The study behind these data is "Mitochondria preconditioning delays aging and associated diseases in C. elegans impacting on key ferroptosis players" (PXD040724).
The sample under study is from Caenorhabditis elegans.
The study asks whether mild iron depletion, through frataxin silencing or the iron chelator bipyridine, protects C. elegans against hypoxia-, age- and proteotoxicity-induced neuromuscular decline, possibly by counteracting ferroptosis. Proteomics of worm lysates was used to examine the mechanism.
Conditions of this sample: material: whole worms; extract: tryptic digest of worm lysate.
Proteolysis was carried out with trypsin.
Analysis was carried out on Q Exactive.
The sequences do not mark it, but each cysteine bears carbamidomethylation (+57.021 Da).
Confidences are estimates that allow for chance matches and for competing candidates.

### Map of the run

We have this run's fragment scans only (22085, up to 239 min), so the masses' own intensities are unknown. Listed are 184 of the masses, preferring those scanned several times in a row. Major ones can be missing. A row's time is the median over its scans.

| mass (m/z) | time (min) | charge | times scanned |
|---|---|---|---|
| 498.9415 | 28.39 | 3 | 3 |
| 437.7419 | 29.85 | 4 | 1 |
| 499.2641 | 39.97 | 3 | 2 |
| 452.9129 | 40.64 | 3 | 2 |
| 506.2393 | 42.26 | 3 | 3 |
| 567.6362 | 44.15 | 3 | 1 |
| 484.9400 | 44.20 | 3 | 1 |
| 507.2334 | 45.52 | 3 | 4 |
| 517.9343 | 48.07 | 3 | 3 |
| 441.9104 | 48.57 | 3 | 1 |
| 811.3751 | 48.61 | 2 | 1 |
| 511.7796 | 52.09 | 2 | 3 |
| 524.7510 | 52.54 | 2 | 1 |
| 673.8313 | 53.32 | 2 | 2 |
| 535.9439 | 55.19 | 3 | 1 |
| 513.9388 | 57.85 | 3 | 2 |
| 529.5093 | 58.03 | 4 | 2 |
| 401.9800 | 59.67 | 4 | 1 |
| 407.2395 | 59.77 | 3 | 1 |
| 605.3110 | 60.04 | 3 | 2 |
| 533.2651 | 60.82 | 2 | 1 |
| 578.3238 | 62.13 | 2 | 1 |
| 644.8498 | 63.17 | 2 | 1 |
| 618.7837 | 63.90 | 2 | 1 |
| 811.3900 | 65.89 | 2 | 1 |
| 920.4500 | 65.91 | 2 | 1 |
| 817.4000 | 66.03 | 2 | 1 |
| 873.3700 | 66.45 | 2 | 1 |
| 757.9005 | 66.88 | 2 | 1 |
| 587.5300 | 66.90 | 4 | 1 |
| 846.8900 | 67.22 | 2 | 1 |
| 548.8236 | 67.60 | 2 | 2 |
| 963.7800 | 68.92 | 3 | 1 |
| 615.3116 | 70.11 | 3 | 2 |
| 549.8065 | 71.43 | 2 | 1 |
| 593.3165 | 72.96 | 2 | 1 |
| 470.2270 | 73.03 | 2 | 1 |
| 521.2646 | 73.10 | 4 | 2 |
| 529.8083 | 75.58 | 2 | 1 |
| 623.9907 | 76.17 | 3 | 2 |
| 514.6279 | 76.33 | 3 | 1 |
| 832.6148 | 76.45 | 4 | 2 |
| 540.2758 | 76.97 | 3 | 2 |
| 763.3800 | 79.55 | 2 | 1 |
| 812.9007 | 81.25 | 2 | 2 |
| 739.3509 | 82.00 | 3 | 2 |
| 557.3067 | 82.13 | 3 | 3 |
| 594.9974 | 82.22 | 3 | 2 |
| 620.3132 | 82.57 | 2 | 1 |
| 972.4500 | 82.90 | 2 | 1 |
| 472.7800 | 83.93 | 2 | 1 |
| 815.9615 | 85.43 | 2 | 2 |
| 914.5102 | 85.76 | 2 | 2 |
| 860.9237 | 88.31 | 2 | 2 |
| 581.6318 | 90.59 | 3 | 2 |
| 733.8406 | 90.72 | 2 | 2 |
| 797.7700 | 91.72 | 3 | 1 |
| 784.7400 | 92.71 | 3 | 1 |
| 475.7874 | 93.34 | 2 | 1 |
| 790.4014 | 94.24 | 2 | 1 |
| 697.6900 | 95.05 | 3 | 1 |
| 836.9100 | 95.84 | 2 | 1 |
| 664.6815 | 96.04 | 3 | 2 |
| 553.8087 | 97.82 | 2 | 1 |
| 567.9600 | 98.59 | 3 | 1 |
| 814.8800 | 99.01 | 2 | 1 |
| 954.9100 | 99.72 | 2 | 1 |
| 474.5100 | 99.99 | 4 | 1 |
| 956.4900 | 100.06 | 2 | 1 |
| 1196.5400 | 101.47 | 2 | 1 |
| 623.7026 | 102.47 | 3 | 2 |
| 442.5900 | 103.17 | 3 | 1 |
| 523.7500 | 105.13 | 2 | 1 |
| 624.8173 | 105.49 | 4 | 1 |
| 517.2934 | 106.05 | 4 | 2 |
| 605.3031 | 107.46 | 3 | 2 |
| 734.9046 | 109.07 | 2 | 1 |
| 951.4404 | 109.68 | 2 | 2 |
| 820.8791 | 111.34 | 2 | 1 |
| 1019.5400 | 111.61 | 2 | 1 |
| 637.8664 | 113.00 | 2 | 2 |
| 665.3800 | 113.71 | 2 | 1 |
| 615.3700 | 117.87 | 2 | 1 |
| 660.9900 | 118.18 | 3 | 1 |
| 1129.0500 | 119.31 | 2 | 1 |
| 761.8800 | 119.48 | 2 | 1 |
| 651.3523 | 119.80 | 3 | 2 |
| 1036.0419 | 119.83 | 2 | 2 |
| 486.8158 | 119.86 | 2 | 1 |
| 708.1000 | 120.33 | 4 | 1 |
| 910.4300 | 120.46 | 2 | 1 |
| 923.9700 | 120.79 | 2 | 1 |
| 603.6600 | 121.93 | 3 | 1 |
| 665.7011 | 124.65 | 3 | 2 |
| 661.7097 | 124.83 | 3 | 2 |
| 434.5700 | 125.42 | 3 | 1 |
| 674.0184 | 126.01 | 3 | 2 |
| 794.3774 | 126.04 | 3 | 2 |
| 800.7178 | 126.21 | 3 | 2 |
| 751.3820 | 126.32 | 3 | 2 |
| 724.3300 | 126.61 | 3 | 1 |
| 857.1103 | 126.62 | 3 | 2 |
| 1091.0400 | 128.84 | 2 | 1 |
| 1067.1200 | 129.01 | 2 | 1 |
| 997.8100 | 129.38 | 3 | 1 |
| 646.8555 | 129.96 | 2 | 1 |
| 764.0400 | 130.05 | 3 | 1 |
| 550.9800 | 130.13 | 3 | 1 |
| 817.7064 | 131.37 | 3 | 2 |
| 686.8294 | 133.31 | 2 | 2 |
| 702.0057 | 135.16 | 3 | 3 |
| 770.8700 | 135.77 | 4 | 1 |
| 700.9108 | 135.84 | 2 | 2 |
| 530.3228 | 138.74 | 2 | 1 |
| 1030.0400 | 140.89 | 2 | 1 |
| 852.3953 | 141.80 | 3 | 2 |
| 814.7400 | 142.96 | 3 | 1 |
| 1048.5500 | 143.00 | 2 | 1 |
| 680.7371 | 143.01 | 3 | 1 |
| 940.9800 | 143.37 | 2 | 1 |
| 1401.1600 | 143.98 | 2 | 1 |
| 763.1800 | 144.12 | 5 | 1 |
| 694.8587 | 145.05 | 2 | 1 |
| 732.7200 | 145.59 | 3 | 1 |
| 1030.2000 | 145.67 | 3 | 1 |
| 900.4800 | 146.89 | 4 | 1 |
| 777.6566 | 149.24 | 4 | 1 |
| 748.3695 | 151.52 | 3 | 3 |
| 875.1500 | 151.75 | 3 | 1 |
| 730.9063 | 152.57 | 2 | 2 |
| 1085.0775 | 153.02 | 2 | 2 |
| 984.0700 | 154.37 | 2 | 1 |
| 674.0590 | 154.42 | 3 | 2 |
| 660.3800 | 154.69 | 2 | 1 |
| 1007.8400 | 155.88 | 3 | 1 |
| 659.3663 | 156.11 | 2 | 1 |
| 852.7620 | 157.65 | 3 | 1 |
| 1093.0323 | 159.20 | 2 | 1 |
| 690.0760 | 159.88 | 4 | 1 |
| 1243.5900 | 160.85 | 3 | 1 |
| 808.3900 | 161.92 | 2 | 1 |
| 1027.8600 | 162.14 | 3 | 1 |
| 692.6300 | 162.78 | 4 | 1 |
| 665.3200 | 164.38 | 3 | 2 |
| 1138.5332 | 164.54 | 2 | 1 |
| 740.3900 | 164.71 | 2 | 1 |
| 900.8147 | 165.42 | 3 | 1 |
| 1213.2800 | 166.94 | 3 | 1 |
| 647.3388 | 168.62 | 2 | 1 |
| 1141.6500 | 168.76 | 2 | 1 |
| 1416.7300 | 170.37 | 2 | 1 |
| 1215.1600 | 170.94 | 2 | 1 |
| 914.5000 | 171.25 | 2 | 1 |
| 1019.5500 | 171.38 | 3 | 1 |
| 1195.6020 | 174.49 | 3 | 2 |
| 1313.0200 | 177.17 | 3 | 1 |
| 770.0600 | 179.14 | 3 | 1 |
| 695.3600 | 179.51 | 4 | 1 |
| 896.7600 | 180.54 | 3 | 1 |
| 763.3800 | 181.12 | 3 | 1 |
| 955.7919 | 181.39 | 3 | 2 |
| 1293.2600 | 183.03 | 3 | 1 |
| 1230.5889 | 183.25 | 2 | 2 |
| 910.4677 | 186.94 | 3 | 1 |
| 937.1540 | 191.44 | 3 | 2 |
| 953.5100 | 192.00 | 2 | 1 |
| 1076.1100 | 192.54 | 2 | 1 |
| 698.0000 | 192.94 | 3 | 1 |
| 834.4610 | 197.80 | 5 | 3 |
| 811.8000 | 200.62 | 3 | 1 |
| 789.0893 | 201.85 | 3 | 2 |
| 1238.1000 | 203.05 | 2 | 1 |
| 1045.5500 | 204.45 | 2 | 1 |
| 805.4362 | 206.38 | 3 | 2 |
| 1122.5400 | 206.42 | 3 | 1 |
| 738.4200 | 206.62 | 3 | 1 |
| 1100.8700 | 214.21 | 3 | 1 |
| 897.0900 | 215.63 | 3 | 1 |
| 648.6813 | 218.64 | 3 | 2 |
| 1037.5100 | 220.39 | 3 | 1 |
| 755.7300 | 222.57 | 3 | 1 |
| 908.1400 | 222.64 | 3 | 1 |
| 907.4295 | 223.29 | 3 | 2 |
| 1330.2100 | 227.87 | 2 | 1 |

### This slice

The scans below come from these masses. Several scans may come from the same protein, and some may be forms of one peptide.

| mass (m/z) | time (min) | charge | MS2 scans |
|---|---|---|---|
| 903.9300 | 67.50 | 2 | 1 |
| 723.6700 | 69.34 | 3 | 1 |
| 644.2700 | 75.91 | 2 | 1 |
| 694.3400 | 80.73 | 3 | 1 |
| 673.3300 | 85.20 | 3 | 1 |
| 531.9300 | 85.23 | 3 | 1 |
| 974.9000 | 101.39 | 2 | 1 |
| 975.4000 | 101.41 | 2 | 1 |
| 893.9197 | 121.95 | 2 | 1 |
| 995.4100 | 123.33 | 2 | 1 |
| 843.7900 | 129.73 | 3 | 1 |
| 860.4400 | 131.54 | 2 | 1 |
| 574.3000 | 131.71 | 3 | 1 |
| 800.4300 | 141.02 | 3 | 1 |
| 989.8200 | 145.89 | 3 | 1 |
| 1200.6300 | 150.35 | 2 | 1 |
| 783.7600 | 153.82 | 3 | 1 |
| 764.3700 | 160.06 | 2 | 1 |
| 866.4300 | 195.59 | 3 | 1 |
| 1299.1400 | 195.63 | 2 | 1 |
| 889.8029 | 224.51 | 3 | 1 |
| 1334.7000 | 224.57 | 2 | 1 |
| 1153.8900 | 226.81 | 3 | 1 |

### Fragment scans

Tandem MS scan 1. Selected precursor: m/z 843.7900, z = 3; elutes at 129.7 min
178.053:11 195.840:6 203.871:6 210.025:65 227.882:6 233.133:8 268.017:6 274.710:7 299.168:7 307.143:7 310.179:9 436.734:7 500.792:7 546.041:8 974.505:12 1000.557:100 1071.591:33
Putative IDs:
1. KTVTSYVATYETLAPGQYLLGPR with an M+1 precursor | 60%
Source protein: C-type LECtin (hrg-11.2, Q19853), if the peptide is right
Fragment annotation: 1000.557 = y9, 1071.591 = y10, 500.792 = y9^2

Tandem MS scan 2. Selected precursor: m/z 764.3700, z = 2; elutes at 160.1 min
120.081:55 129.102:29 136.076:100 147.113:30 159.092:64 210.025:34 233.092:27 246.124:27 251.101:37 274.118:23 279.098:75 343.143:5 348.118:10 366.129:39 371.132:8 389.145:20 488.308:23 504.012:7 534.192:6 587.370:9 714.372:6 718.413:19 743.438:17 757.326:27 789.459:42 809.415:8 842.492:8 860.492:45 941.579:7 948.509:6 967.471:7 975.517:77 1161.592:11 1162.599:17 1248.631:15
Putative IDs:
1. YDSWDAAMVDLLK with an M+1 precursor | 99%
Source protein: C-type LECtin (hrg-11.2, Q19853)
Fragment annotation: 136.076 = Y immonium, 975.517 = y9, 279.098 = b2, 159.092 = W immonium, 860.492 = y8, 789.459 = y7, 366.129 = b3, 251.101 = a2, 147.113 = y1, 129.102 = y1-H2O, 246.124 = internal-SW-CO, 274.118 = internal-SW, 488.308 = y4, 389.145 = internal-DSW, 718.413 = y6, 1162.599 = y10 M+1, 1248.631 = y11, 1161.592 = y10, 348.118 = b3-H2O, 587.370 = y5, 371.132 = internal-DSW-H2O, 534.192 = b4-H2O

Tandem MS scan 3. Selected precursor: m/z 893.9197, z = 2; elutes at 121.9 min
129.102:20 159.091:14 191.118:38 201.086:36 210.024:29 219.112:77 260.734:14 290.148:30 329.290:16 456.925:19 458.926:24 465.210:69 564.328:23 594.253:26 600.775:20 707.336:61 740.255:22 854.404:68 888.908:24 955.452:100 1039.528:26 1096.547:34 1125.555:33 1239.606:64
Putative IDs:
1. AFAEENGLTFLECSAK | 99%
Source protein: Ras-related protein Rab-14 (rab-14, Q93874)
Fragment annotation: 955.452 = y8, 219.112 = b2, 465.210 = y4, 854.404 = y7, 1239.606 = y11, 707.336 = y6, 191.118 = a2, 201.086 = internal-AE, 1125.555 = y10, 290.148 = b3, 594.253 = y5, 129.102 = y1-H2O

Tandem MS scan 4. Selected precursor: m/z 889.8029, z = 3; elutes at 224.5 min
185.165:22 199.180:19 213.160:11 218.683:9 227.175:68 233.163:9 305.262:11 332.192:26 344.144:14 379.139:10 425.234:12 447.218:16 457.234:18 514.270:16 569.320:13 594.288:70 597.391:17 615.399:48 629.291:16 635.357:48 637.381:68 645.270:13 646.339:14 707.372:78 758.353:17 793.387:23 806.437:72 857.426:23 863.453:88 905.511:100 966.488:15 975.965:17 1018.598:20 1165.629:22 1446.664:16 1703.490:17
Putative IDs:
1. IVDELSAEPGYLTNFIVVLFDNAK | 90%
Source protein: C-type LECtin (hrg-11.2, Q19853)
Fragment annotation: 905.511 = y8, 707.372 = y6, 806.437 = y7, 594.288 = y5, 332.192 = y3, 857.426 = b8, 185.165 = a2, 1018.598 = y9, 457.234 = b4, 447.218 = y4, 344.144 = internal-VDE, 213.160 = b2

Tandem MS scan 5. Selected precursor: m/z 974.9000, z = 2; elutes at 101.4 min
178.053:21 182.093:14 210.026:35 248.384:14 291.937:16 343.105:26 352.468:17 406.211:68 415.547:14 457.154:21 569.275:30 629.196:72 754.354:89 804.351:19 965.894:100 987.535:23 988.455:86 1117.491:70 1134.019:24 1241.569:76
Putative IDs:
1. QACDNGWESFGQYCVK | 90%
Source protein: C-type LECtin (hrg-11.2, Q19853)
Fragment annotation: 965.894 = precursor-H2O^2, 754.354 = y6, 988.455 = y8, 629.196 = b6-NH3, 1117.491 = y9, 406.211 = y3, 569.275 = y4, 343.105 = b3-NH3, 457.154 = b4-H2O, 182.093 = b2-H2O

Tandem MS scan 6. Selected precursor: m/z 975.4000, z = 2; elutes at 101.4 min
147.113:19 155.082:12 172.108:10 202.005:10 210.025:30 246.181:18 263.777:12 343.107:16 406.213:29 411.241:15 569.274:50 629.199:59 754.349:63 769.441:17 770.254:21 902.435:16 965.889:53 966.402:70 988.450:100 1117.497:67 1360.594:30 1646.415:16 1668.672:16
Putative IDs:
1. QACDNGWESFGQYCVK with an M+1 precursor | 80%
2. QACDN(+0.98)GWESFGQYCVK | 15%
Source protein: C-type LECtin (hrg-11.2, Q19853)
Fragment annotation for the leading candidate: 988.450 = y8, 1117.497 = y9, 754.349 = y6, 629.199 = b6-NH3, 965.889 = precursor-H2O^2, 569.274 = y4, 1360.594 = y11, 406.213 = y3, 147.113 = y1, 246.181 = y2, 343.107 = b3-NH3, 172.108 = a2

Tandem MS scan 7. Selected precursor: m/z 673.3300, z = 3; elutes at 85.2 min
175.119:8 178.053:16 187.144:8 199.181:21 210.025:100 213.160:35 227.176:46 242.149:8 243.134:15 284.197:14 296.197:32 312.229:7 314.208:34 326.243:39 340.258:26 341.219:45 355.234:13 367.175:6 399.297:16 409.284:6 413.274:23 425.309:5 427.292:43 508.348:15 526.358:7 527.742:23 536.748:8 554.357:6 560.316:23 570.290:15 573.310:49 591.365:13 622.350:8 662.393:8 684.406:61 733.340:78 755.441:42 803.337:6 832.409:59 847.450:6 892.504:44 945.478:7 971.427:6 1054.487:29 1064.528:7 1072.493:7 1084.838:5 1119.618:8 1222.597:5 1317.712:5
Putative IDs:
1. LTFGHCSPATIVCGNGGIR with an M+1 precursor | 90%
Source protein: C-type LECtin (hrg-11.2, Q19853)
Fragment annotation: 733.340 = y7, 832.409 = y8, 573.310 = y6, 314.208 = internal-TIV, 296.197 = internal-TIV-H2O, 1054.487 = b10-H2O, 527.742 = b10-H2O^2, 175.119 = y1, 187.144 = a2, 536.748 = b10^2, 1072.493 = b10, 367.175 = y7^2, 971.427 = b9

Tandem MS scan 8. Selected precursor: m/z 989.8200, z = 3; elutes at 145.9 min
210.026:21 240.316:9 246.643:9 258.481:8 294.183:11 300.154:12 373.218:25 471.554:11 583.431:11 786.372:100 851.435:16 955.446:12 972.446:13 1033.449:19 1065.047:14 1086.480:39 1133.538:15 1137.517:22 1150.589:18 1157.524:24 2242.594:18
Putative IDs:
1. GQGINPDLLNQPITYWANGEPSNDPTR | 60%
Source protein: C-type LECtin (hrg-11.2, Q19853), if the peptide is right
Fragment annotation: 786.372 = y7, 1086.480 = y10, 373.218 = y3, 1157.524 = y11, 1150.589 = b11, 1133.538 = b11-NH3, 972.446 = y9

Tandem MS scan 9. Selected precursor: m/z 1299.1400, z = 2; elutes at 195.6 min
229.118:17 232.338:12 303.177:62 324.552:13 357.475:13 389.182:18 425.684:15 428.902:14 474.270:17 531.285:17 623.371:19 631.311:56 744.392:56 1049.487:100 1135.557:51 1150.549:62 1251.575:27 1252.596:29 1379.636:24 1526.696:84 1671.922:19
Putative IDs:
1. DLVPGSFIEIFQTTPEYELDQR | 90%
Source protein: C-type LECtin (hrg-11.2, Q19853)
Fragment annotation: 1049.487 = y8, 1526.696 = y12, 303.177 = y2, 1150.549 = y9, 1135.557 = y19^2, 1251.575 = y10, 1379.636 = y11, 389.182 = internal-PGSF, 229.118 = b2, 531.285 = y4

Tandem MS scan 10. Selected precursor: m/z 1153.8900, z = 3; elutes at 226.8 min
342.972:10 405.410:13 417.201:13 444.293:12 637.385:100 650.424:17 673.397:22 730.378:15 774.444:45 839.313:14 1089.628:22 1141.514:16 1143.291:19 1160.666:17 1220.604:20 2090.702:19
Putative IDs:
1. YNLGGMSQYNPDYDIFWSFATTLTSAAGVLR with an M+1 precursor | 50%
2. YN(+0.98)LGGMSQYNPDYDIFWSFATTLTSAAGVLR | 5%
Source protein: C-type LECtin (hrg-11.2, Q19853), if the peptide is right
Fragment annotation for the leading candidate: 774.444 = y8, 673.397 = y7, 1089.628 = y11, 1160.666 = y12, 444.293 = y4

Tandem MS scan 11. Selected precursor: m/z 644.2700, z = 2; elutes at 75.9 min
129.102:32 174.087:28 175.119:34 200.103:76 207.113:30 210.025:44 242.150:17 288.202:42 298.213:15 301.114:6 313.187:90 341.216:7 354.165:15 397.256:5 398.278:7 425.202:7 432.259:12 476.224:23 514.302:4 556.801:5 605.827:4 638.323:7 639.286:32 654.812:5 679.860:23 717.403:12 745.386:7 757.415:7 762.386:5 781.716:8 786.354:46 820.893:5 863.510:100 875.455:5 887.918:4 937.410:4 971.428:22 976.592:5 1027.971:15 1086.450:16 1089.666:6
Putative IDs:
1. NSDGQFYWDR | 99%
Source protein: C-type LECtin (hrg-11.2, Q19853)
Fragment annotation: 786.354 = y5, 175.119 = y1, 639.286 = y4, 174.087 = a2, 476.224 = y3, 971.428 = y7, 1086.450 = y8, 301.114 = internal-DGQ
Likely also present: AQLIPQLQHLK (2+), giving 200.103 = b2, 313.187 = b3, 397.256 = y3, 863.510 = y7, 976.592 = y8

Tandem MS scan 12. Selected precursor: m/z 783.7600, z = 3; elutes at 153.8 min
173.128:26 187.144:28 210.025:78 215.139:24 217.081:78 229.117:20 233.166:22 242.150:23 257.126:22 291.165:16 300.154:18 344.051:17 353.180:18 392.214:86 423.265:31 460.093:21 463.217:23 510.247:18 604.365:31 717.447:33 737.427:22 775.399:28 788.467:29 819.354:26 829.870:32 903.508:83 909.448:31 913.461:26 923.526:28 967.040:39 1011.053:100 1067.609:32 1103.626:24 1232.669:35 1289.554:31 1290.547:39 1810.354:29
Putative IDs:
1. TDLSSTIGTKLETVDALLVTGSK | 99%
Source protein: Uncharacterized protein ZK1073.1 (ZK1073.1, O02485)
Fragment annotation: 392.214 = y4, 903.508 = y9, 217.081 = b2, 967.040 = y19^2, 1232.669 = y12, 717.447 = y7, 604.365 = y6, 923.526 = y18^2, 1103.626 = y11, 737.427 = y14^2, 300.154 = internal-DAL, 291.165 = y3

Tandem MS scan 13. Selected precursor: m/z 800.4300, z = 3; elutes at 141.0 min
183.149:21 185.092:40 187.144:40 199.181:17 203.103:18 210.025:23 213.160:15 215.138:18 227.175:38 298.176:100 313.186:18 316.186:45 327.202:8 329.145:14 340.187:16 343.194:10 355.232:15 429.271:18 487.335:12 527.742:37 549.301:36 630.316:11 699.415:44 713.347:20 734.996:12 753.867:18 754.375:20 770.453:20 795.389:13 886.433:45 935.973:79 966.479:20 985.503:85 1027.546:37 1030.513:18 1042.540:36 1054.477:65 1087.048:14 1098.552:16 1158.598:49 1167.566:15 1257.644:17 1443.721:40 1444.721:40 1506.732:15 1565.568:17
Putative IDs:
1. TTLLVVDNVADVMQEAPDKLAR with an M+1 precursor | 99%
Source protein: Uncharacterized protein ZK1073.1 (ZK1073.1, O02485)
Fragment annotation: 298.176 = b3-H2O, 985.503 = y18^2, 935.973 = y17^2, 1158.598 = y10, 316.186 = b3, 886.433 = y16^2, 699.415 = y6, 187.144 = internal-TL-CO, 185.092 = b2-H2O, 1443.721 = y13, 1444.721 = y13 M+1, 227.175 = internal-LL, 1027.546 = y9, 770.453 = y7, 429.271 = b4, 215.138 = internal-TL, 203.103 = b2, 199.181 = internal-LL-CO, 1257.644 = y11, 213.160 = internal-LV, 329.145 = internal-VDN, 487.335 = y4

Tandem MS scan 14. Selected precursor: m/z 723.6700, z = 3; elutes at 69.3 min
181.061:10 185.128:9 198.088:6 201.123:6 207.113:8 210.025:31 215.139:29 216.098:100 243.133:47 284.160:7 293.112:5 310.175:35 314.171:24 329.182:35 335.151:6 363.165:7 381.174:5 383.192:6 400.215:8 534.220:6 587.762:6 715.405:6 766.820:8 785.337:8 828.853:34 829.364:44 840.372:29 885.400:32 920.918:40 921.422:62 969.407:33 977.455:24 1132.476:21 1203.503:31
Putative IDs:
1. SQLALSGDYSHCANQNIYK | 90%
Source protein: C-type LECtin (hrg-11.2, Q19853)
Fragment annotation: 216.098 = b2, 921.422 = b17-H2O^2, 920.918 = y16^2, 329.182 = b3, 310.175 = y2, 828.853 = y14^2, 885.400 = y15^2, 977.455 = y17^2, 185.128 = internal-LA, 785.337 = y13^2, 400.215 = b4, 201.123 = internal-LS, 198.088 = b2-H2O, 383.192 = b4-NH3

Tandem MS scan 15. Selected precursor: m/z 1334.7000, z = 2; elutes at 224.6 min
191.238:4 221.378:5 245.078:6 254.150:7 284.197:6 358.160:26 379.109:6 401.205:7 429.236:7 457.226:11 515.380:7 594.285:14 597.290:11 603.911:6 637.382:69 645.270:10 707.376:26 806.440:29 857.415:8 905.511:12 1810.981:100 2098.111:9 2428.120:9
Putative IDs:
1. IVDELSAEPGYLTNFIVVLFDNAK with an M+1 precursor | 90%
Source protein: C-type LECtin (hrg-11.2, Q19853)
Fragment annotation: 1810.981 = y16, 806.440 = y7, 358.160 = internal-DEL, 707.376 = y6, 594.285 = y5, 905.511 = y8, 457.226 = b4, 2098.111 = y19, 857.415 = b8, 401.205 = internal-ELSA, 429.236 = a4, 245.078 = internal-DE

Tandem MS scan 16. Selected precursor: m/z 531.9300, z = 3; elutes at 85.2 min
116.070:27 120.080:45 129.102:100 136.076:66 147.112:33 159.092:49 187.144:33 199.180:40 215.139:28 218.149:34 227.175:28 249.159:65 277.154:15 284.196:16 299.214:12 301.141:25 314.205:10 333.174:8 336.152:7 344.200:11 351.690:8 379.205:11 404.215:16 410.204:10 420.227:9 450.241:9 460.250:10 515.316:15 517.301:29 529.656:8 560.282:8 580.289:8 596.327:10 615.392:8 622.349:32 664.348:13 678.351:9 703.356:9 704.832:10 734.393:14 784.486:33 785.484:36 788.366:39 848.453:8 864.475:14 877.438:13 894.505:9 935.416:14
Putative IDs:
1. STYNHLSSWLADAK with an M+1 precursor | 85%
Source protein: Ras-related protein Rab-14 (rab-14, Q93874)
Fragment annotation: 129.102 = y1-H2O, 136.076 = Y immonium, 159.092 = W immonium, 218.149 = y2, 147.112 = y1, 517.301 = y5, 404.215 = y4, 877.438 = y8, 333.174 = y3

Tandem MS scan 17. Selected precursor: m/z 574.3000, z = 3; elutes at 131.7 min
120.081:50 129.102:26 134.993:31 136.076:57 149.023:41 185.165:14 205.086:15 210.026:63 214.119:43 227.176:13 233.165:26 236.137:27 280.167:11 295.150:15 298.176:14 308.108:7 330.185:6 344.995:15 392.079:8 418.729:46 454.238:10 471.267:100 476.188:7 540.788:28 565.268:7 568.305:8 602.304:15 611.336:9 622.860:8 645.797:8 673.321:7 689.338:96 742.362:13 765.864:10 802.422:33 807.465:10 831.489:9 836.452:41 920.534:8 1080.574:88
Putative IDs:
1. FLTVNDDILSMPQAR with an M+1 precursor | 85%
Source protein: C-type LECtin (hrg-11.2, Q19853)
Fragment annotation: 471.267 = y4, 689.338 = y6, 120.081 = F immonium, 802.422 = y7, 236.137 = y4^2, 233.165 = a2, 602.304 = y5, 454.238 = y4-NH3, 673.321 = b6-NH3

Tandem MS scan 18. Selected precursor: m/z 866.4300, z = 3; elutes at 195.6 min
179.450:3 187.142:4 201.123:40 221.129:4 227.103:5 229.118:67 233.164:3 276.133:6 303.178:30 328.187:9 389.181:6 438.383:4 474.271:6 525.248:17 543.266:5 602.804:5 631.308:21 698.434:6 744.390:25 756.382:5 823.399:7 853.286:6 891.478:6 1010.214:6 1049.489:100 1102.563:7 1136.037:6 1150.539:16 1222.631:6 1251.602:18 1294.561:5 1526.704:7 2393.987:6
The same neutral mass as scan 9, at another charge and at about the same time. Recurring here: that scan's b2, y2, y8, y9 and y12.
Putative IDs:
1. DLVPGSFIEIFQTTPEYELDQR | 90%
Source protein: C-type LECtin (hrg-11.2, Q19853)
Fragment annotation: 1049.489 = y8, 229.118 = b2, 201.123 = a2, 303.178 = y2, 631.308 = internal-PGSFIE, 525.248 = y8^2, 1150.539 = y9, 328.187 = b3, 823.399 = y6, 1526.704 = y12, 389.181 = internal-PGSF, 276.133 = internal-FQ, 227.103 = internal-PE

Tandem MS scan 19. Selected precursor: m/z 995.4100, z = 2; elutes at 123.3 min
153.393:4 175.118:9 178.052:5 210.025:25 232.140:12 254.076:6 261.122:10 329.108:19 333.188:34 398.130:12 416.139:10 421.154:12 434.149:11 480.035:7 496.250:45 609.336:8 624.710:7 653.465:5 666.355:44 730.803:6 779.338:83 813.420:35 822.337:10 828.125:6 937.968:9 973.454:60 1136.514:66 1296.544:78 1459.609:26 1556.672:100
Putative IDs:
1. DSSGSPYCYCFGLYTGR | 99%
Source protein: C-type LECtin (hrg-11.2, Q19853)
Fragment annotation: 1556.672 = y12, 1296.544 = y10, 1136.514 = y9, 973.454 = y8, 496.250 = y4, 666.355 = y6, 813.420 = y7, 333.188 = y3, 1459.609 = y11, 329.108 = b4-H2O, 232.140 = y2, 421.154 = internal-PYC, 434.149 = b5, 261.122 = internal-PY, 416.139 = b5-H2O, 175.118 = y1, 609.336 = y5

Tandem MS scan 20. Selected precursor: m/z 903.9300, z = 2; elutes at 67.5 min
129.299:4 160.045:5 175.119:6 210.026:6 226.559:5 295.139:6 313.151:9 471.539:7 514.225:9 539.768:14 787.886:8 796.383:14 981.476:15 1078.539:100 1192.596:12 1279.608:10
Putative IDs:
1. TNPTNSNPPYCSLSVR | 90%
Source protein: C-type LECtin (hrg-11.2, Q19853)
Fragment annotation: 1078.539 = y9, 981.476 = y8, 539.768 = y9^2, 796.383 = y14^2, 1192.596 = y10, 1279.608 = y11, 313.151 = b3, 514.225 = internal-PTNSN, 295.139 = b3-H2O, 175.119 = y1

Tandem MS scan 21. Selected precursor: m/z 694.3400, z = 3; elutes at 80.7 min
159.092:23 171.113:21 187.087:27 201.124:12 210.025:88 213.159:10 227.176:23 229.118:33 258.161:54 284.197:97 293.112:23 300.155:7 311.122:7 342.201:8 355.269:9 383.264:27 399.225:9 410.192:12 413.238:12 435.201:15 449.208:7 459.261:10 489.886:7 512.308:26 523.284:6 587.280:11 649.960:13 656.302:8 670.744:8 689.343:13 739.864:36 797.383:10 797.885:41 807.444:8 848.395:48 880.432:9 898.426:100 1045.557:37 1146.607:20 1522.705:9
Putative IDs:
1. VWTTDTCATPRPFICQK | 90%
Source protein: C-type LECtin (hrg-11.2, Q19853)
Fragment annotation: 898.426 = y15^2, 258.161 = a2, 1045.557 = y8, 739.864 = y12^2, 159.092 = W immonium, 1146.607 = y9, 435.201 = y3, 689.343 = y11^2, 797.383 = y13^2, 523.284 = y8^2

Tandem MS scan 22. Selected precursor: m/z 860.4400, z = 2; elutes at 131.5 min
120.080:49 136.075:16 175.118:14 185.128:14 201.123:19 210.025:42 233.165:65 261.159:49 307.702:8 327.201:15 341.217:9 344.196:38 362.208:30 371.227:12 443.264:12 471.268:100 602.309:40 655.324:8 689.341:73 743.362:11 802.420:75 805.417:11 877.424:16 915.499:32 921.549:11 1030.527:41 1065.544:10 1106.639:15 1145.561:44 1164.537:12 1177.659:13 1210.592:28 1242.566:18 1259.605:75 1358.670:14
Putative IDs:
1. FLTVNDDILSMPQAR | 99%
Source protein: C-type LECtin (hrg-11.2, Q19853)
Fragment annotation: 471.268 = y4, 1259.605 = y11, 802.420 = y7, 689.341 = y6, 233.165 = a2, 120.080 = F immonium, 261.159 = b2, 1145.561 = y10, 1030.527 = y9, 602.309 = y5, 344.196 = b3-H2O, 915.499 = y8, 362.208 = b3, 201.123 = internal-TV, 1242.566 = y11-NH3, 175.118 = y1, 1358.670 = y12, 443.264 = b4-H2O

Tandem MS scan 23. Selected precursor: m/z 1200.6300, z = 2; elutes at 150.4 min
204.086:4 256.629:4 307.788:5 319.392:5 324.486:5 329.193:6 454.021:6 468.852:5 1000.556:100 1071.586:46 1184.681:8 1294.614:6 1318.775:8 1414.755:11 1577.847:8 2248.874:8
Putative IDs:
1. TVTSYVATYETLAPGQYLLGPR | 90%
Source protein: C-type LECtin (hrg-11.2, Q19853)
Fragment annotation: 1000.556 = y9, 1071.586 = y10, 1414.755 = y13, 1184.681 = y11, 1577.847 = y14, 329.193 = y3

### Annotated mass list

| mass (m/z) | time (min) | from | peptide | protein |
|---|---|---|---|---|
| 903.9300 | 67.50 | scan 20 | TNPTNSNPPYCSLSVR | hrg-11.2 |
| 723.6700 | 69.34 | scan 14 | SQLALSGDYSHCANQNIYK | hrg-11.2 |
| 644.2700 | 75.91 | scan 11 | NSDGQFYWDR | hrg-11.2 |
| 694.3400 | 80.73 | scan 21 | VWTTDTCATPRPFICQK | hrg-11.2 |
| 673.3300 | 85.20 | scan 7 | LTFGHCSPATIVCGNGGIR with an M+1 precursor | hrg-11.2 |
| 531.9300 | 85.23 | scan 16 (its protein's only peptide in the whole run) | STYNHLSSWLADAK with an M+1 precursor | rab-14 (rests on one peptide) |
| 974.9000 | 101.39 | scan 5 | QACDNGWESFGQYCVK | hrg-11.2 |
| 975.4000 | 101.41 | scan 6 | QACDNGWESFGQYCVK with an M+1 precursor (uncertain) | hrg-11.2 |
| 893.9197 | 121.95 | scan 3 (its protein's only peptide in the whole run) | AFAEENGLTFLECSAK | rab-14 (rests on one peptide) |
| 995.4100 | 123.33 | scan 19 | DSSGSPYCYCFGLYTGR | hrg-11.2 |
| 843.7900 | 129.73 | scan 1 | KTVTSYVATYETLAPGQYLLGPR with an M+1 precursor (uncertain) | hrg-11.2, if the peptide is right |
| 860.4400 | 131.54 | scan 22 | FLTVNDDILSMPQAR | hrg-11.2 |
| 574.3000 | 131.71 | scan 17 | FLTVNDDILSMPQAR with an M+1 precursor | hrg-11.2 |
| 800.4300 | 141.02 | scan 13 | TTLLVVDNVADVMQEAPDKLAR with an M+1 precursor | ZK1073.1 |
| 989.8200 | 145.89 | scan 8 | GQGINPDLLNQPITYWANGEPSNDPTR (uncertain) | hrg-11.2, if the peptide is right |
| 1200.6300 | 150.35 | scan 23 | TVTSYVATYETLAPGQYLLGPR | hrg-11.2 |
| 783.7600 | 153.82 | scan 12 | TDLSSTIGTKLETVDALLVTGSK | ZK1073.1 |
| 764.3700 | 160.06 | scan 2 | YDSWDAAMVDLLK with an M+1 precursor | hrg-11.2 |
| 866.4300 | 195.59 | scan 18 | DLVPGSFIEIFQTTPEYELDQR | hrg-11.2 |
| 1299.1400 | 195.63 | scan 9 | DLVPGSFIEIFQTTPEYELDQR | hrg-11.2 |
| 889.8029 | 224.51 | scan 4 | IVDELSAEPGYLTNFIVVLFDNAK | hrg-11.2 |
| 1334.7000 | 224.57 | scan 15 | IVDELSAEPGYLTNFIVVLFDNAK with an M+1 precursor | hrg-11.2 |
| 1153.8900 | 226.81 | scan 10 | YNLGGMSQYNPDYDIFWSFATTLTSAAGVLR with an M+1 precursor (only a guess) | hrg-11.2, if the peptide is right |

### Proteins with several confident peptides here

- Scans 2, 4, 5, 6, 7, 9, 11, 14, 15, 17, 18, 19, 20, 21, 22 and 23: 12 peptides of C-type LECtin (hrg-11.2, Q19853). These scans cover residues 173-194, 356-372, 448-471, 478-490, 611-629, 1012-1033, 1179-1209, 1247-1256, 1298-1314, 1342-1357 and 1469-1487 of its 2229 residues. Scans 1, 8 and 10 may belong here too.
- Scans 3 and 16: 2 peptides of Ras-related protein Rab-14 (rab-14, Q93874). These scans cover residues 97-110 and 141-156 of its 210 residues.
- Scans 12 and 13: 2 peptides of Uncharacterized protein ZK1073.1 (ZK1073.1, O02485). These scans cover residues 211-233 and 252-273 of its 325 residues.